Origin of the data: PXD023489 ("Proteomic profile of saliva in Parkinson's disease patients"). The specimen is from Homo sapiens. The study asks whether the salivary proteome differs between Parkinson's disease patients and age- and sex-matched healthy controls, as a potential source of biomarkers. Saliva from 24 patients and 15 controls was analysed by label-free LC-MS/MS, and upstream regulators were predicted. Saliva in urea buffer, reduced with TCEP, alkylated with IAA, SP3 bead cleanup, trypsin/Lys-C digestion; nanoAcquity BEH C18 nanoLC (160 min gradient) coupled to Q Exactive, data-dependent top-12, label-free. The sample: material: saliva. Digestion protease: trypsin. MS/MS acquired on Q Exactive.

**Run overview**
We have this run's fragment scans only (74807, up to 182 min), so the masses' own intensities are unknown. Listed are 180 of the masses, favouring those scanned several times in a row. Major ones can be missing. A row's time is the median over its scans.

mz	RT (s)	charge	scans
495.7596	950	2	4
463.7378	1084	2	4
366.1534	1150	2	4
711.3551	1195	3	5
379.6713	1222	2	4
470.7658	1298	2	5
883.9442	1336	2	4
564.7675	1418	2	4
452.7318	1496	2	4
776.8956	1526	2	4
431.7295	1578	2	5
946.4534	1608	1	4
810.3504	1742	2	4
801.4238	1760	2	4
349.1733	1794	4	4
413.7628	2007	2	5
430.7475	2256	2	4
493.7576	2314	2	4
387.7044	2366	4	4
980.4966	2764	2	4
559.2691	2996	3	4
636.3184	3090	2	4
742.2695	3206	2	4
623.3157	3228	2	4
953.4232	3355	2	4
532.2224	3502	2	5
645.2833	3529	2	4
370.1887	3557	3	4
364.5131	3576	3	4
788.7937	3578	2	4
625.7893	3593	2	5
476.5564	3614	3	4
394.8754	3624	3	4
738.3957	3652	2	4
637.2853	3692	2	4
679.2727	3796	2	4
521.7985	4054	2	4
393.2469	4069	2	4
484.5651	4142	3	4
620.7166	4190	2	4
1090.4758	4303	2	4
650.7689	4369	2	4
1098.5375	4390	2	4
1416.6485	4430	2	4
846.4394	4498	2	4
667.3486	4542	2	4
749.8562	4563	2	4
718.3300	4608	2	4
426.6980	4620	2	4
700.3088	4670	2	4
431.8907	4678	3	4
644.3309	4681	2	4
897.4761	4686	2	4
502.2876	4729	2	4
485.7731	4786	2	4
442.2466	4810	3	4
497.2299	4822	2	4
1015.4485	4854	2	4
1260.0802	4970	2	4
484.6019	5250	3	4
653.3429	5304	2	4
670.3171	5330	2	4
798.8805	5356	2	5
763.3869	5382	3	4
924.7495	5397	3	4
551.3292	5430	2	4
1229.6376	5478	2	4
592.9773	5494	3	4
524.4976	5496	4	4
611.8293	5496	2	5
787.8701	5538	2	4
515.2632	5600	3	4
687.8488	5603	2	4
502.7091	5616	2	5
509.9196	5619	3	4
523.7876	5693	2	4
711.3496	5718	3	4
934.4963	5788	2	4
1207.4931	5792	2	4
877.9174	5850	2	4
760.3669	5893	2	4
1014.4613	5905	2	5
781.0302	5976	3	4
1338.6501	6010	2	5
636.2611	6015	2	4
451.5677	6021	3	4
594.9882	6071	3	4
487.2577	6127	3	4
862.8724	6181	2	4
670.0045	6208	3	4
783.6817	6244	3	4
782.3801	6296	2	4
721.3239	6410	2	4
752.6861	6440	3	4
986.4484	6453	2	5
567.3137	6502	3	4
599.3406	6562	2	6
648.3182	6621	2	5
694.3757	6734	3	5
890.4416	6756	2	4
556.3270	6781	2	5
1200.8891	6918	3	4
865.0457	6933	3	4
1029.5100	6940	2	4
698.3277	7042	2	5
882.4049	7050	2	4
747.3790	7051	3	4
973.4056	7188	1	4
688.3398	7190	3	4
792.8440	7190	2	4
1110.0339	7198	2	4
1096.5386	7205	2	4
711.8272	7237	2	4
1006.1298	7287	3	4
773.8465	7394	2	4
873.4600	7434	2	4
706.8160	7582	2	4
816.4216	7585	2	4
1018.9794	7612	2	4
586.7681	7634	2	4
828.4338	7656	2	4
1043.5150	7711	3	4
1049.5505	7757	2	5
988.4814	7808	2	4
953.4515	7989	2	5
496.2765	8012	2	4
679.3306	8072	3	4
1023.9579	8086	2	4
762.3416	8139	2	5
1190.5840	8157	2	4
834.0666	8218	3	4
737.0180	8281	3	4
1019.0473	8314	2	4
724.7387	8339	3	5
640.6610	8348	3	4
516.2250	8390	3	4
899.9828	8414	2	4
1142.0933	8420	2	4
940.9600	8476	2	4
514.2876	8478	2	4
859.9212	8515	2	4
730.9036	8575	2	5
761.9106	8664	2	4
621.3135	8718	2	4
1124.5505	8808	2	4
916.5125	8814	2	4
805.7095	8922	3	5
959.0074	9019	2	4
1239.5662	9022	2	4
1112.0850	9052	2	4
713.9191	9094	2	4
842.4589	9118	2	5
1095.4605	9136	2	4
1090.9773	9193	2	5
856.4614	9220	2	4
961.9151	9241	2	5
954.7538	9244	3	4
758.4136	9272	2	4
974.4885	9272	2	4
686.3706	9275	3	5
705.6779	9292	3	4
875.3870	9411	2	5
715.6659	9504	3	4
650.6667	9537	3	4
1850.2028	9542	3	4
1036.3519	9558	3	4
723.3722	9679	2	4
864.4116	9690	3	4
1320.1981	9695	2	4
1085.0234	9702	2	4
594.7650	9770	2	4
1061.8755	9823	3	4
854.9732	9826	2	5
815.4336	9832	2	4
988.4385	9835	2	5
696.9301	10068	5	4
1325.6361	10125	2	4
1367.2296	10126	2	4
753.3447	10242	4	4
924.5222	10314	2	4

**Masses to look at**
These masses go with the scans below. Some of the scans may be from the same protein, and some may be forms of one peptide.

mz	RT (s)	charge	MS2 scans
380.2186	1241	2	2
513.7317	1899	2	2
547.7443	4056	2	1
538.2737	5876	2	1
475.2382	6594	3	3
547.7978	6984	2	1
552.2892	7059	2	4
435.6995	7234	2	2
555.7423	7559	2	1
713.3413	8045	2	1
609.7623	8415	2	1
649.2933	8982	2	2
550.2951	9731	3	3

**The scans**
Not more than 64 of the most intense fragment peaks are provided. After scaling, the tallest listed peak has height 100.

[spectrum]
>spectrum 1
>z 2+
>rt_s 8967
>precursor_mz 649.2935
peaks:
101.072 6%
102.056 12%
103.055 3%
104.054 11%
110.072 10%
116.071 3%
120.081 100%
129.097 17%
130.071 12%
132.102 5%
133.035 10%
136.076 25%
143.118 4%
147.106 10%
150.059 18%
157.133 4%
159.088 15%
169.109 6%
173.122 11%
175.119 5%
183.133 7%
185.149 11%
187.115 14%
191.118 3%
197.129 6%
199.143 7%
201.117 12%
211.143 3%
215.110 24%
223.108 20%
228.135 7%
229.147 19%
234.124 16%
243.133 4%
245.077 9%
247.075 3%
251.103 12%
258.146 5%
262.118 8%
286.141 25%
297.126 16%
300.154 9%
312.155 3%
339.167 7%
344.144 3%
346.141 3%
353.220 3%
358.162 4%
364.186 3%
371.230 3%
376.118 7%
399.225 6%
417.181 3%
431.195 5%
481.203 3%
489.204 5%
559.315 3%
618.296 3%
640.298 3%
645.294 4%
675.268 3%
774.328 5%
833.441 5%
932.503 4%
Plausible peptides:
1. VDALMDEINFM (confidence 0.99)
Protein: Keratin, type II cytoskeletal 5 (KRT5, P13647) (or a close relative)
Peak assignments: 102.056 [imm E] | 104.054 [imm M] | 120.081 [imm F] | 150.059 [y1] | 258.146 [a3] | 286.141 [b3] | 297.126 [y2] | 300.154 [internal DAL] | 358.162 [internal DEI] | 371.230 [a4] | 376.118 [internal MDE] | 399.225 [b4] | 431.195 [internal DALM] | 489.204 [internal LMDE] | 645.294 [b6] | 774.328 [b7]

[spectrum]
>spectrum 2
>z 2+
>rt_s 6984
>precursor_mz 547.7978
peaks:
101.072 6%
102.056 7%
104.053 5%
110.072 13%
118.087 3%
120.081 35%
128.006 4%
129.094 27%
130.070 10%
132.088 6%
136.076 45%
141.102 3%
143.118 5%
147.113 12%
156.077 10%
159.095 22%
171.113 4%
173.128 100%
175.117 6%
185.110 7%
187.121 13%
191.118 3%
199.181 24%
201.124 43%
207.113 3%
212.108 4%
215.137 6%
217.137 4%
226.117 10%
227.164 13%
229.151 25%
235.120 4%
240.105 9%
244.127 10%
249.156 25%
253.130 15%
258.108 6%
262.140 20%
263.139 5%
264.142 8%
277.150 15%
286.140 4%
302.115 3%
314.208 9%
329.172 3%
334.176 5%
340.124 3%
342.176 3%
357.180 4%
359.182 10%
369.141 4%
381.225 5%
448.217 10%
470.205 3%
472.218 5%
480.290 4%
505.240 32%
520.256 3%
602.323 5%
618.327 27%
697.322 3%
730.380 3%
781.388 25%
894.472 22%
Plausible peptides:
1. SLLYIGWDK (confidence 0.99)
Protein: Proteasome subunit alpha type-4 (PSMA4, P25789)
Peak assignments: 136.076 [imm Y] | 143.118 [internal IG-CO] | 147.113 [y1] | 171.113 [internal IG] | 173.128 [a2] | 201.124 [b2] | 244.127 [y2-H2O] | 262.140 [y2] | 302.115 [internal WD] | 314.208 [b3] | 334.176 [internal YIG] | 448.217 [y3] | 472.218 [internal IGWD] | 505.240 [y4] | 520.256 [internal YIGW] | 618.327 [y5] | 781.388 [y6] | 894.472 [y7]

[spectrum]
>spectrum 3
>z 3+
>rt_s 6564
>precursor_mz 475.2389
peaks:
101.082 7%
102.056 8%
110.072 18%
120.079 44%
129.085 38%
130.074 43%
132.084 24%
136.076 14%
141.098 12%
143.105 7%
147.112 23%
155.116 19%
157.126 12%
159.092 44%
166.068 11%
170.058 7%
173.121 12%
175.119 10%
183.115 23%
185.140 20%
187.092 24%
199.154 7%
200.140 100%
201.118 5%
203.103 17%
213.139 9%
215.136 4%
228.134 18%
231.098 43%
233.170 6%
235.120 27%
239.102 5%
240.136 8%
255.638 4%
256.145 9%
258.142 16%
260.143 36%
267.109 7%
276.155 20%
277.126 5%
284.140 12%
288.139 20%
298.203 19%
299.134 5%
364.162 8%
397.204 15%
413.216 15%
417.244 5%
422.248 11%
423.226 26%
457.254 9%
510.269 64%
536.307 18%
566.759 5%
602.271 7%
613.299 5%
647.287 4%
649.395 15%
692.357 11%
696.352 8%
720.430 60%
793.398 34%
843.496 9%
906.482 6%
Plausible peptides:
1. TWTELPWPHEK (confidence 0.99)
Protein: Hemopexin (HPX, P02790)
Peak assignments: 102.056 [imm E] | 110.072 [imm H] | 147.112 [y1] | 159.092 [imm W] | 255.638 [y4(2+)] | 258.142 [y2-H2O] | 260.143 [a2] | 276.155 [y2] | 288.139 [b2] | 364.162 [internal PHE] | 397.204 [y6(2+)] | 413.216 [y3] | 510.269 [y4] | 613.299 [b5-H2O] | 696.352 [y5] | 793.398 [y6] | 906.482 [y7]

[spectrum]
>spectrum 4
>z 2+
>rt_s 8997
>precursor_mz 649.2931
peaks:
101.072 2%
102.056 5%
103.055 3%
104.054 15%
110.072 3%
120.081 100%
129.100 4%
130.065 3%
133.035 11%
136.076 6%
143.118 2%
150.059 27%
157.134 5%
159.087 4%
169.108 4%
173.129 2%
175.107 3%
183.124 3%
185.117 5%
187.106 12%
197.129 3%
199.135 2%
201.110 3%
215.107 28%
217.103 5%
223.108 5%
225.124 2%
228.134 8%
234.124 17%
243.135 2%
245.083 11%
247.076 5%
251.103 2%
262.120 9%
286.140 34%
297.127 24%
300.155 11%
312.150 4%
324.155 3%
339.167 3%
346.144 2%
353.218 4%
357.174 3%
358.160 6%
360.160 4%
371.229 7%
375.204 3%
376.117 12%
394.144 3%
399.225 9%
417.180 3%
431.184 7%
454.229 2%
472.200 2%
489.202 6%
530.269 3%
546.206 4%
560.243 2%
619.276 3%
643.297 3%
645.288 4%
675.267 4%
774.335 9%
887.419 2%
The same precursor as scan 1. Shared peaks include scan 1's b3, b4, b6, b7, y1 and y2.
Plausible peptides:
1. VDALMDEINFM (confidence 0.99)
Protein: Keratin, type II cytoskeletal 5 (KRT5, P13647) (or a close relative)
Peak assignments: 102.056 [imm E] | 104.054 [imm M] | 120.081 [imm F] | 150.059 [y1] | 187.106 [a2] | 225.124 [internal EI-H2O] | 228.134 [internal IN] | 234.124 [internal NF-CO] | 243.135 [internal EI] | 247.076 [internal MD] | 262.120 [internal NF] | 286.140 [b3] | 297.127 [y2] | 300.155 [internal DAL] | 358.160 [internal DEI] | 360.160 [internal LMD] | 371.229 [a4] | 375.204 [internal INF] | 376.117 [internal MDE] | 394.144 [y3-NH3] | 399.225 [b4] | 489.202 [internal LMDE] | 530.269 [b5] | 645.288 [b6] | 774.335 [b7] | 887.419 [b8]

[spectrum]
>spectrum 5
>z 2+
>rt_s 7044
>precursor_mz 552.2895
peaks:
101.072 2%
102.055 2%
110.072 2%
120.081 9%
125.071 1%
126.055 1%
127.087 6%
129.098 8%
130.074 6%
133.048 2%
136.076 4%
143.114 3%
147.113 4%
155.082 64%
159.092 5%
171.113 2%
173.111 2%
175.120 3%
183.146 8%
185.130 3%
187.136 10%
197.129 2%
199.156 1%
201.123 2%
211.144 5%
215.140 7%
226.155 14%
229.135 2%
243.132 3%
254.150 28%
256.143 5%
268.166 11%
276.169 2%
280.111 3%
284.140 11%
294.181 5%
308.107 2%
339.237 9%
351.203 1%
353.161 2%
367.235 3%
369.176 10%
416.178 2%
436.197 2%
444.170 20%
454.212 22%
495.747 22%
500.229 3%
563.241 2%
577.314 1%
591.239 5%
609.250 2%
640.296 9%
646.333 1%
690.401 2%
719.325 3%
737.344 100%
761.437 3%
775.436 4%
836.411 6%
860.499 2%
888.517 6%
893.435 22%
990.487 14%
Plausible peptides:
1. IPGVPWC[Carbamidomethyl]FK (confidence 0.99)
Protein: Trefoil factor 3 (TFF3, Q07654)
Peak assignments: 120.081 [imm F] | 127.087 [internal PG-CO] | 147.113 [y1] | 155.082 [internal PG] | 159.092 [imm W] | 197.129 [internal VP] | 211.144 [b2] | 254.150 [internal PGV] | 256.143 [internal PW-CO] | 268.166 [b3] | 276.169 [y2-H2O] | 280.111 [internal C[Carbamidomethyl]F-CO] | 284.140 [internal PW] | 294.181 [y2] | 308.107 [internal C[Carbamidomethyl]F] | 339.237 [a4] | 351.203 [internal PGVP] | 367.235 [b4] | 369.176 [y5(2+)] | 444.170 [internal PWC[Carbamidomethyl]] | 454.212 [y3] | 495.747 [y8(2+)] | 591.239 [internal PWC[Carbamidomethyl]F] | 640.296 [y4] | 737.344 [y5] | 836.411 [y6] | 893.435 [y7] | 990.487 [y8]

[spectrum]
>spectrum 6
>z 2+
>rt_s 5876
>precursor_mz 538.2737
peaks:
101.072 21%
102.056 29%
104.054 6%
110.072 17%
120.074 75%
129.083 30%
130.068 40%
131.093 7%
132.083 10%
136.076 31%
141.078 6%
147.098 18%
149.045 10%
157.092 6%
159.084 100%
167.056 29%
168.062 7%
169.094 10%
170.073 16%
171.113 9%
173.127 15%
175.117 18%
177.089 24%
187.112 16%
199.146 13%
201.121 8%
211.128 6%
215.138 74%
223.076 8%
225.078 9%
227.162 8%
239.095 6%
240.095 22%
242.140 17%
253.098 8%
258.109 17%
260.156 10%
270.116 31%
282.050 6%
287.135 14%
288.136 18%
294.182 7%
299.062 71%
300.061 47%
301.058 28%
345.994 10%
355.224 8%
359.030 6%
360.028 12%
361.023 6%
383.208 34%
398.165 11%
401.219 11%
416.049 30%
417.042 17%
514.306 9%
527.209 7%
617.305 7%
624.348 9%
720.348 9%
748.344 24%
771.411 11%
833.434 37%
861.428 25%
Plausible peptides:
1. WTLLQEQGT (confidence 0.75)
Protein: Keratin, type II cytoskeletal 5 (KRT5, P13647) (or a close relative), if the peptide is right
Peak assignments: 101.072 [imm Q] | 102.056 [y1-H2O] | 177.089 [y2] | 287.135 [y3-H2O] | 288.136 [b2] | 383.208 [b3-H2O] | 401.219 [b3] | 514.306 [b4] | 624.348 [b5-H2O] | 771.411 [b6]

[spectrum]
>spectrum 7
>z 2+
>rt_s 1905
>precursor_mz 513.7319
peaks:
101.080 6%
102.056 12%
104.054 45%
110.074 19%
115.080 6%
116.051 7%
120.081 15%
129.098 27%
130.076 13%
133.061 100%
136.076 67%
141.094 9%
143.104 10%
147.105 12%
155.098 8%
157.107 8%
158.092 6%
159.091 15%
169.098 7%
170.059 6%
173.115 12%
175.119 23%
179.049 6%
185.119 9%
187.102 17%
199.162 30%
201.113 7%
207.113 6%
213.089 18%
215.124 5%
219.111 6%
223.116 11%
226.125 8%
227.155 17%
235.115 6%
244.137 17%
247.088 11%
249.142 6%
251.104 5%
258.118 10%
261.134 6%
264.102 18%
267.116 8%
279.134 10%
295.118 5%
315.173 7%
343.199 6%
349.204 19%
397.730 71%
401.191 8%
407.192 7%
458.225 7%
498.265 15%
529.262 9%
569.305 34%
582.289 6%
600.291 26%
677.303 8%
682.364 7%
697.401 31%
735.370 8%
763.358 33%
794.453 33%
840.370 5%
Plausible peptides:
1. KDVDAAYMN (confidence 0.99)
Protein: Keratin, type II cytoskeletal 5 (KRT5, P13647) (or a close relative)
Peak assignments: 104.054 [imm M] | 133.061 [y1] | 136.076 [imm Y] | 264.102 [y2] | 343.199 [b3] | 458.225 [b4] | 529.262 [b5] | 582.289 [b6-H2O] | 600.291 [b6] | 735.370 [a7] | 763.358 [b7]

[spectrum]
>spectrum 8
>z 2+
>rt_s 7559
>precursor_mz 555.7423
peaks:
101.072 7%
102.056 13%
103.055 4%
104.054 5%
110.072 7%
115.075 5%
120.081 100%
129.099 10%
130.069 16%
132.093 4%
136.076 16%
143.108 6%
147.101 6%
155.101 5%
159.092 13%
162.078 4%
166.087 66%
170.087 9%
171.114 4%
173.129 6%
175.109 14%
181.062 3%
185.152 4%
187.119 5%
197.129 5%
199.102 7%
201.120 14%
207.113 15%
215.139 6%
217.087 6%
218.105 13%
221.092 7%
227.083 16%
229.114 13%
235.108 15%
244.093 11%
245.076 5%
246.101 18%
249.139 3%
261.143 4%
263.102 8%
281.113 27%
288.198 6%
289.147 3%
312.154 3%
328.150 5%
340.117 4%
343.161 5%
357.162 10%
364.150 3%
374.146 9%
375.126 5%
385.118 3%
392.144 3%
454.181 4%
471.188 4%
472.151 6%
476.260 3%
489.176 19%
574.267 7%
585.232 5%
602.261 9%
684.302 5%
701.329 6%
Plausible peptides:
1. NMQDLVEDF (confidence 0.99)
Protein: Keratin, type II cytoskeletal 5 (KRT5, P13647) (or a close relative)
Peak assignments: 101.072 [imm Q] | 102.056 [imm E] | 104.054 [imm M] | 120.081 [imm F] | 166.087 [y1] | 244.093 [internal QD] | 245.076 [internal ED] | 263.102 [y2-H2O] | 281.113 [y2] | 374.146 [b3] | 392.144 [y3-H2O] | 472.151 [b4-NH3] | 489.176 [b4] | 574.267 [a5] | 585.232 [b5-NH3] | 602.261 [b5] | 684.302 [b6-NH3] | 701.329 [b6]

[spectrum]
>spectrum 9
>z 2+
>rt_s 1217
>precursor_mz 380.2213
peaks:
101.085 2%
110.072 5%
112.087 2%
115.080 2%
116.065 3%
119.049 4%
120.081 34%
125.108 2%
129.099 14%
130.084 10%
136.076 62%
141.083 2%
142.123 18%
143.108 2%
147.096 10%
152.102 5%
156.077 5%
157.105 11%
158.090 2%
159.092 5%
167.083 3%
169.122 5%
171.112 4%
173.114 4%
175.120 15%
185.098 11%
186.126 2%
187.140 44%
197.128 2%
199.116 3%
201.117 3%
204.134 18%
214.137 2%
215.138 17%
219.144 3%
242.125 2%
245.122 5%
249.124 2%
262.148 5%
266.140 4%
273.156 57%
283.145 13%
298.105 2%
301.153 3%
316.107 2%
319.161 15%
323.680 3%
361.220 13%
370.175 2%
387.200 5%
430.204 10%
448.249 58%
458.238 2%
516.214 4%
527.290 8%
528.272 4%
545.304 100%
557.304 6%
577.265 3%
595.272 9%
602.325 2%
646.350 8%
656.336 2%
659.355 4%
Plausible peptides:
1. ITPSVSR (confidence 0.99)
Protein: Keratin, type II cytoskeletal 5 (KRT5, P13647) (or a close relative)
Peak assignments: 112.087 [imm R-NH3] | 158.090 [y1-NH3] | 175.120 [y1] | 187.140 [a2] | 197.128 [b2-H2O] | 215.138 [b2] | 245.122 [y2-NH3] | 262.148 [y2] | 273.156 [y5(2+)] | 323.680 [y6(2+)] | 361.220 [y3] | 448.249 [y4] | 527.290 [y5-H2O] | 528.272 [y5-NH3] | 545.304 [y5] | 646.350 [y6]

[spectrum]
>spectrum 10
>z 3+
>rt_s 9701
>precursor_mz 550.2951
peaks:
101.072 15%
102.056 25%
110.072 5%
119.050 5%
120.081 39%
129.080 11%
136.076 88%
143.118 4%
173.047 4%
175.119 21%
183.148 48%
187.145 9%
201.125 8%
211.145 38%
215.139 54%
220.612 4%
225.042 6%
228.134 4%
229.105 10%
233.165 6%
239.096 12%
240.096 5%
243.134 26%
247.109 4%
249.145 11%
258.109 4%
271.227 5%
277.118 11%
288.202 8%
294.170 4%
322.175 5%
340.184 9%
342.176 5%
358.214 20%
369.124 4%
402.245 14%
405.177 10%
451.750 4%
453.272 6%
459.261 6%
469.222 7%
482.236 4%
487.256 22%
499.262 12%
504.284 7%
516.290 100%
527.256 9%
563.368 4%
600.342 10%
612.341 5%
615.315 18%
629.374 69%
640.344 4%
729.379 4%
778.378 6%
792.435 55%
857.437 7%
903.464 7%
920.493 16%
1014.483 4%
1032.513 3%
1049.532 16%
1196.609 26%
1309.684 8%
Plausible peptides:
1. LEPLFEQYINNLR (confidence 0.99)
Protein: Keratin, type II cytoskeletal 5 (KRT5, P13647) (or a close relative)
Peak assignments: 101.072 [imm Q] | 102.056 [imm E] | 120.081 [imm F] | 136.076 [imm Y] | 175.119 [y1] | 183.148 [internal PL-CO] | 211.145 [internal PL] | 215.139 [a2] | 228.134 [internal IN] | 240.096 [internal EQ-H2O] | 243.134 [b2] | 258.109 [internal EQ] | 277.118 [internal FE] | 288.202 [y2] | 322.175 [b3-H2O] | 340.184 [b3] | 342.176 [internal INN] | 358.214 [internal PLF] | 402.245 [y3] | 405.177 [internal FEQ] | 453.272 [b4] | 487.256 [internal EPLF] | 499.262 [y4-NH3] | 516.290 [y4] | 600.342 [b5] | 612.341 [y5-NH3] | 615.315 [internal PLFEQ] | 629.374 [y5] | 729.379 [b6] | 778.378 [internal PLFEQY] | 792.435 [y6] | 857.437 [b7] | 903.464 [y7-NH3] | 920.493 [y7] | 1032.513 [y8-NH3] | 1049.532 [y8] | 1196.609 [y9] | 1309.684 [y10]

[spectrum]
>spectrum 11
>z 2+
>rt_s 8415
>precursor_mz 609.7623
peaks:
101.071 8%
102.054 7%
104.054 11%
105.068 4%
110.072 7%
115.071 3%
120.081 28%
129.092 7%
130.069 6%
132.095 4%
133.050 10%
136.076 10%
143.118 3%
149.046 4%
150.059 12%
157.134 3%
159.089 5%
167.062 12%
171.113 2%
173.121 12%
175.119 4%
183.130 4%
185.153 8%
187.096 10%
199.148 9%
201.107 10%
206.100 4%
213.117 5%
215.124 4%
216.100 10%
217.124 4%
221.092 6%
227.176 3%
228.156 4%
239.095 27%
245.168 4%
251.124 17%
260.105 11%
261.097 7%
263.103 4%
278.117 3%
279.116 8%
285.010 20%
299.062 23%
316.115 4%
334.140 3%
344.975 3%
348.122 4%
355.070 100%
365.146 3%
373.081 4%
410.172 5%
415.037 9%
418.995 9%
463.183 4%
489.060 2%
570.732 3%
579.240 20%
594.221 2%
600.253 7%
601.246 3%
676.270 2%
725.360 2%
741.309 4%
Plausible peptides:
1. MFFDAELSQM (confidence 0.50)
Protein: Keratin, type II cytoskeletal 5 (KRT5, P13647) (or a close relative), if the peptide is right
Peak assignments: 101.071 [imm Q] | 102.054 [imm E] | 104.054 [imm M] | 120.081 [imm F] | 150.059 [y1] | 251.124 [a2] | 260.105 [y2-H2O] | 278.117 [y2] | 279.116 [b2] | 348.122 [y3-NH3] | 365.146 [y3] | 601.246 [parent-NH3(2+)]

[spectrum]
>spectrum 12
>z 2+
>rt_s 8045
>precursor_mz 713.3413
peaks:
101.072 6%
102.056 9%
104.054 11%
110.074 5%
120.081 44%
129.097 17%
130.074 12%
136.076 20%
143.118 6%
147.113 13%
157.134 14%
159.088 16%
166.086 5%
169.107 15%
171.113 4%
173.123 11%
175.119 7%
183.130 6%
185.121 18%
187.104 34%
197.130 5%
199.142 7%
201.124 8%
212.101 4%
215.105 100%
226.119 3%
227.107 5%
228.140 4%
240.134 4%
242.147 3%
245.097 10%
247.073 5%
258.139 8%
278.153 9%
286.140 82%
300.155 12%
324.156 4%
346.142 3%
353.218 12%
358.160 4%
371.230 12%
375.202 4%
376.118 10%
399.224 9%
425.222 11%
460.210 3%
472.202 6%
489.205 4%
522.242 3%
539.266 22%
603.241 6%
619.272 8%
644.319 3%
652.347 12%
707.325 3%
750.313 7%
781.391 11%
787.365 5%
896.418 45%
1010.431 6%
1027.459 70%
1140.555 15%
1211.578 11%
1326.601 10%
Relative to scan 1, the neutral mass is about 128.10 Da heavier. Recurring here: that scan's b3 and b4. Shifted by that mass: that scan's y1 to 278.153 (y2 here), y2 to 425.222 (y3 here).
Plausible peptides:
1. VDALMDEINFMK (confidence 0.99)
Protein: Keratin, type II cytoskeletal 5 (KRT5, P13647) (or a close relative)
Peak assignments: 102.056 [imm E] | 104.054 [imm M] | 120.081 [imm F] | 147.113 [y1] | 215.105 [b2] | 247.073 [internal MD] | 278.153 [y2] | 286.140 [b3] | 300.155 [internal DAL] | 358.160 [internal DEI] | 371.230 [a4] | 375.202 [internal INF] | 376.118 [internal MDE] | 399.224 [b4] | 425.222 [y3] | 472.202 [internal DEIN] | 489.205 [internal LMDE] | 522.242 [y4-NH3] | 539.266 [y4] | 652.347 [y5] | 781.391 [y6] | 896.418 [y7] | 1010.431 [y8-NH3] | 1027.459 [y8] | 1140.555 [y9] | 1211.578 [y10] | 1326.601 [y11]

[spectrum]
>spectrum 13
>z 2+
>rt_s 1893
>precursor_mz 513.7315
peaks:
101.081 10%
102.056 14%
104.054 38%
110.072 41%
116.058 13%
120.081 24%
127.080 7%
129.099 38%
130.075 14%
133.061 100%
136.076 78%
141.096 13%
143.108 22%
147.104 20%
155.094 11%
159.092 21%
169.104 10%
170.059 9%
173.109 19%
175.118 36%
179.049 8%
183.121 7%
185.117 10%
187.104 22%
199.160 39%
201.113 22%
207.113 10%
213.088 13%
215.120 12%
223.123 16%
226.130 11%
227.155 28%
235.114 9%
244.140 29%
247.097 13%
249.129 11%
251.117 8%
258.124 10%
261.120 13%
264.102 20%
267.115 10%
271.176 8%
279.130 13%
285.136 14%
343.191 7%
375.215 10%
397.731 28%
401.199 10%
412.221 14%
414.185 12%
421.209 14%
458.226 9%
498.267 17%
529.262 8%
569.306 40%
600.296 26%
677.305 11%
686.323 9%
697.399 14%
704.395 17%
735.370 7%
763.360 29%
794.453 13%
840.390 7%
Same precursor as scan 7 and at about the same time. The peaks in common include scan 7's b3, b4, b5, b6, b7, y1 and y2.
Plausible peptides:
1. KDVDAAYMN (confidence 0.99)
Protein: Keratin, type II cytoskeletal 5 (KRT5, P13647) (or a close relative)
Peak assignments: 104.054 [imm M] | 133.061 [y1] | 136.076 [imm Y] | 264.102 [y2] | 343.191 [b3] | 458.226 [b4] | 529.262 [b5] | 600.296 [b6] | 735.370 [a7] | 763.360 [b7]

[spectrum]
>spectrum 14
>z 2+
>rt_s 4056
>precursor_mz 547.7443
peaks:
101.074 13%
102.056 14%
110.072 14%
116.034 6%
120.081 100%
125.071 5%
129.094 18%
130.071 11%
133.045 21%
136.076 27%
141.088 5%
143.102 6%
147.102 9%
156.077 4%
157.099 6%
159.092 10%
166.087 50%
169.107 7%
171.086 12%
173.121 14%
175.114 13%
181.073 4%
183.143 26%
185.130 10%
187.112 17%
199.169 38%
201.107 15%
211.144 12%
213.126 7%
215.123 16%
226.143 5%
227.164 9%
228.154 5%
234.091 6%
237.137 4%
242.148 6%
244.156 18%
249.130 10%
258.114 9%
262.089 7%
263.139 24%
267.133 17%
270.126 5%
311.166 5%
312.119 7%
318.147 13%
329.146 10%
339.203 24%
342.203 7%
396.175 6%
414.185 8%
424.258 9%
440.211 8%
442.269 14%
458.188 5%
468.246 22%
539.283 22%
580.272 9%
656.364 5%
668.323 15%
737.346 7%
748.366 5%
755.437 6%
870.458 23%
Plausible peptides:
1. PLQEAEC[Carbamidomethyl]TF (confidence 0.99)
Protein: Trefoil factor 3 (TFF3, Q07654)
Peak assignments: 102.056 [imm E] | 120.081 [imm F] | 133.045 [imm C(cam)] | 166.087 [y1] | 211.144 [b2] | 267.133 [y2] | 329.146 [internal QEA] | 339.203 [b3] | 458.188 [internal QEAE] | 468.246 [b4] | 539.283 [b5] | 668.323 [b6]

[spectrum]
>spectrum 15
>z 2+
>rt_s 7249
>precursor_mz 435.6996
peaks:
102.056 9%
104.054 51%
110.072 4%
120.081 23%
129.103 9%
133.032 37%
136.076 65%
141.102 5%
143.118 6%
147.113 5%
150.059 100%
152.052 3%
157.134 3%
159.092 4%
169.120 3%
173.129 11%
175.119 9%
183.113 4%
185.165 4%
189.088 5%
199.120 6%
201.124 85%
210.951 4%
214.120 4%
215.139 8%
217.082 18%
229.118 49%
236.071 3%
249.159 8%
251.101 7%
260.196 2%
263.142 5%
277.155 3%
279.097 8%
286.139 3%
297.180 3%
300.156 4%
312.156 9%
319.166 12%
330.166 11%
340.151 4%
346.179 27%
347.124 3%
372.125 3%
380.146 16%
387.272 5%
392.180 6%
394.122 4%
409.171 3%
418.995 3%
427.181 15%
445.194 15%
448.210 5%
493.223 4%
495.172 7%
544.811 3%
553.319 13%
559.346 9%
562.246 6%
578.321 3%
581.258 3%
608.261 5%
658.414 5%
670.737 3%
Plausible peptides:
1. DLTDYLM (confidence 0.95)
Protein: Actin, cytoplasmic 1 (ACTB, P60709) (or a close relative)
Peak assignments: 104.054 [imm M] | 136.076 [imm Y] | 150.059 [y1] | 189.088 [internal TD-CO] | 201.124 [a2] | 215.139 [internal LT] | 217.082 [internal TD] | 229.118 [b2] | 249.159 [internal YL-CO] | 251.101 [internal DY-CO] | 263.142 [y2] | 277.155 [internal YL] | 279.097 [internal DY] | 312.156 [b3-H2O] | 330.166 [b3] | 380.146 [internal TDY] | 392.180 [internal DYL] | 445.194 [b4] | 608.261 [b5]

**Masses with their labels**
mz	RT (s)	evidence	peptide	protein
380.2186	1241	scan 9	ITPSVSR	KRT5 (or a close relative)
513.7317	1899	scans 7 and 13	KDVDAAYMN	KRT5 (or a close relative)
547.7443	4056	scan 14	PLQEAEC[Carbamidomethyl]TF	TFF3
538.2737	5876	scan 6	WTLLQEQGT (uncertain)	KRT5 (or a close relative), if the peptide is right
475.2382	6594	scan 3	TWTELPWPHEK	HPX
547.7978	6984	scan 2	SLLYIGWDK	PSMA4
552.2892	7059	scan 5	IPGVPWC[Carbamidomethyl]FK	TFF3
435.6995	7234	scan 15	DLTDYLM	ACTB (or a close relative)
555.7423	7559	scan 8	NMQDLVEDF	KRT5 (or a close relative)
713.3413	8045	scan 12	VDALMDEINFMK	KRT5 (or a close relative)
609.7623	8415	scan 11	MFFDAELSQM (uncertain)	KRT5 (or a close relative), if the peptide is right
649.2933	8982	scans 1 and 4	VDALMDEINFM	KRT5 (or a close relative)
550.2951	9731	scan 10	LEPLFEQYINNLR	KRT5 (or a close relative)

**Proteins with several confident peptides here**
- Scans 1, 4, 7, 8, 9, 10, 12 and 13: 6 peptides of Keratin, type II cytoskeletal 5 (KRT5, P13647). These scans cover residues 23-29, 215-227, 246-254, 277-285 and 293-304 of its 590 residues. 2 of the peptides could also come from a close relative. Scans 6 and 11 may belong here too.
- Scans 5 and 14: 2 peptides of Trefoil factor 3 (TFF3, Q07654). These scans cover residues 63-80 of its 80 residues.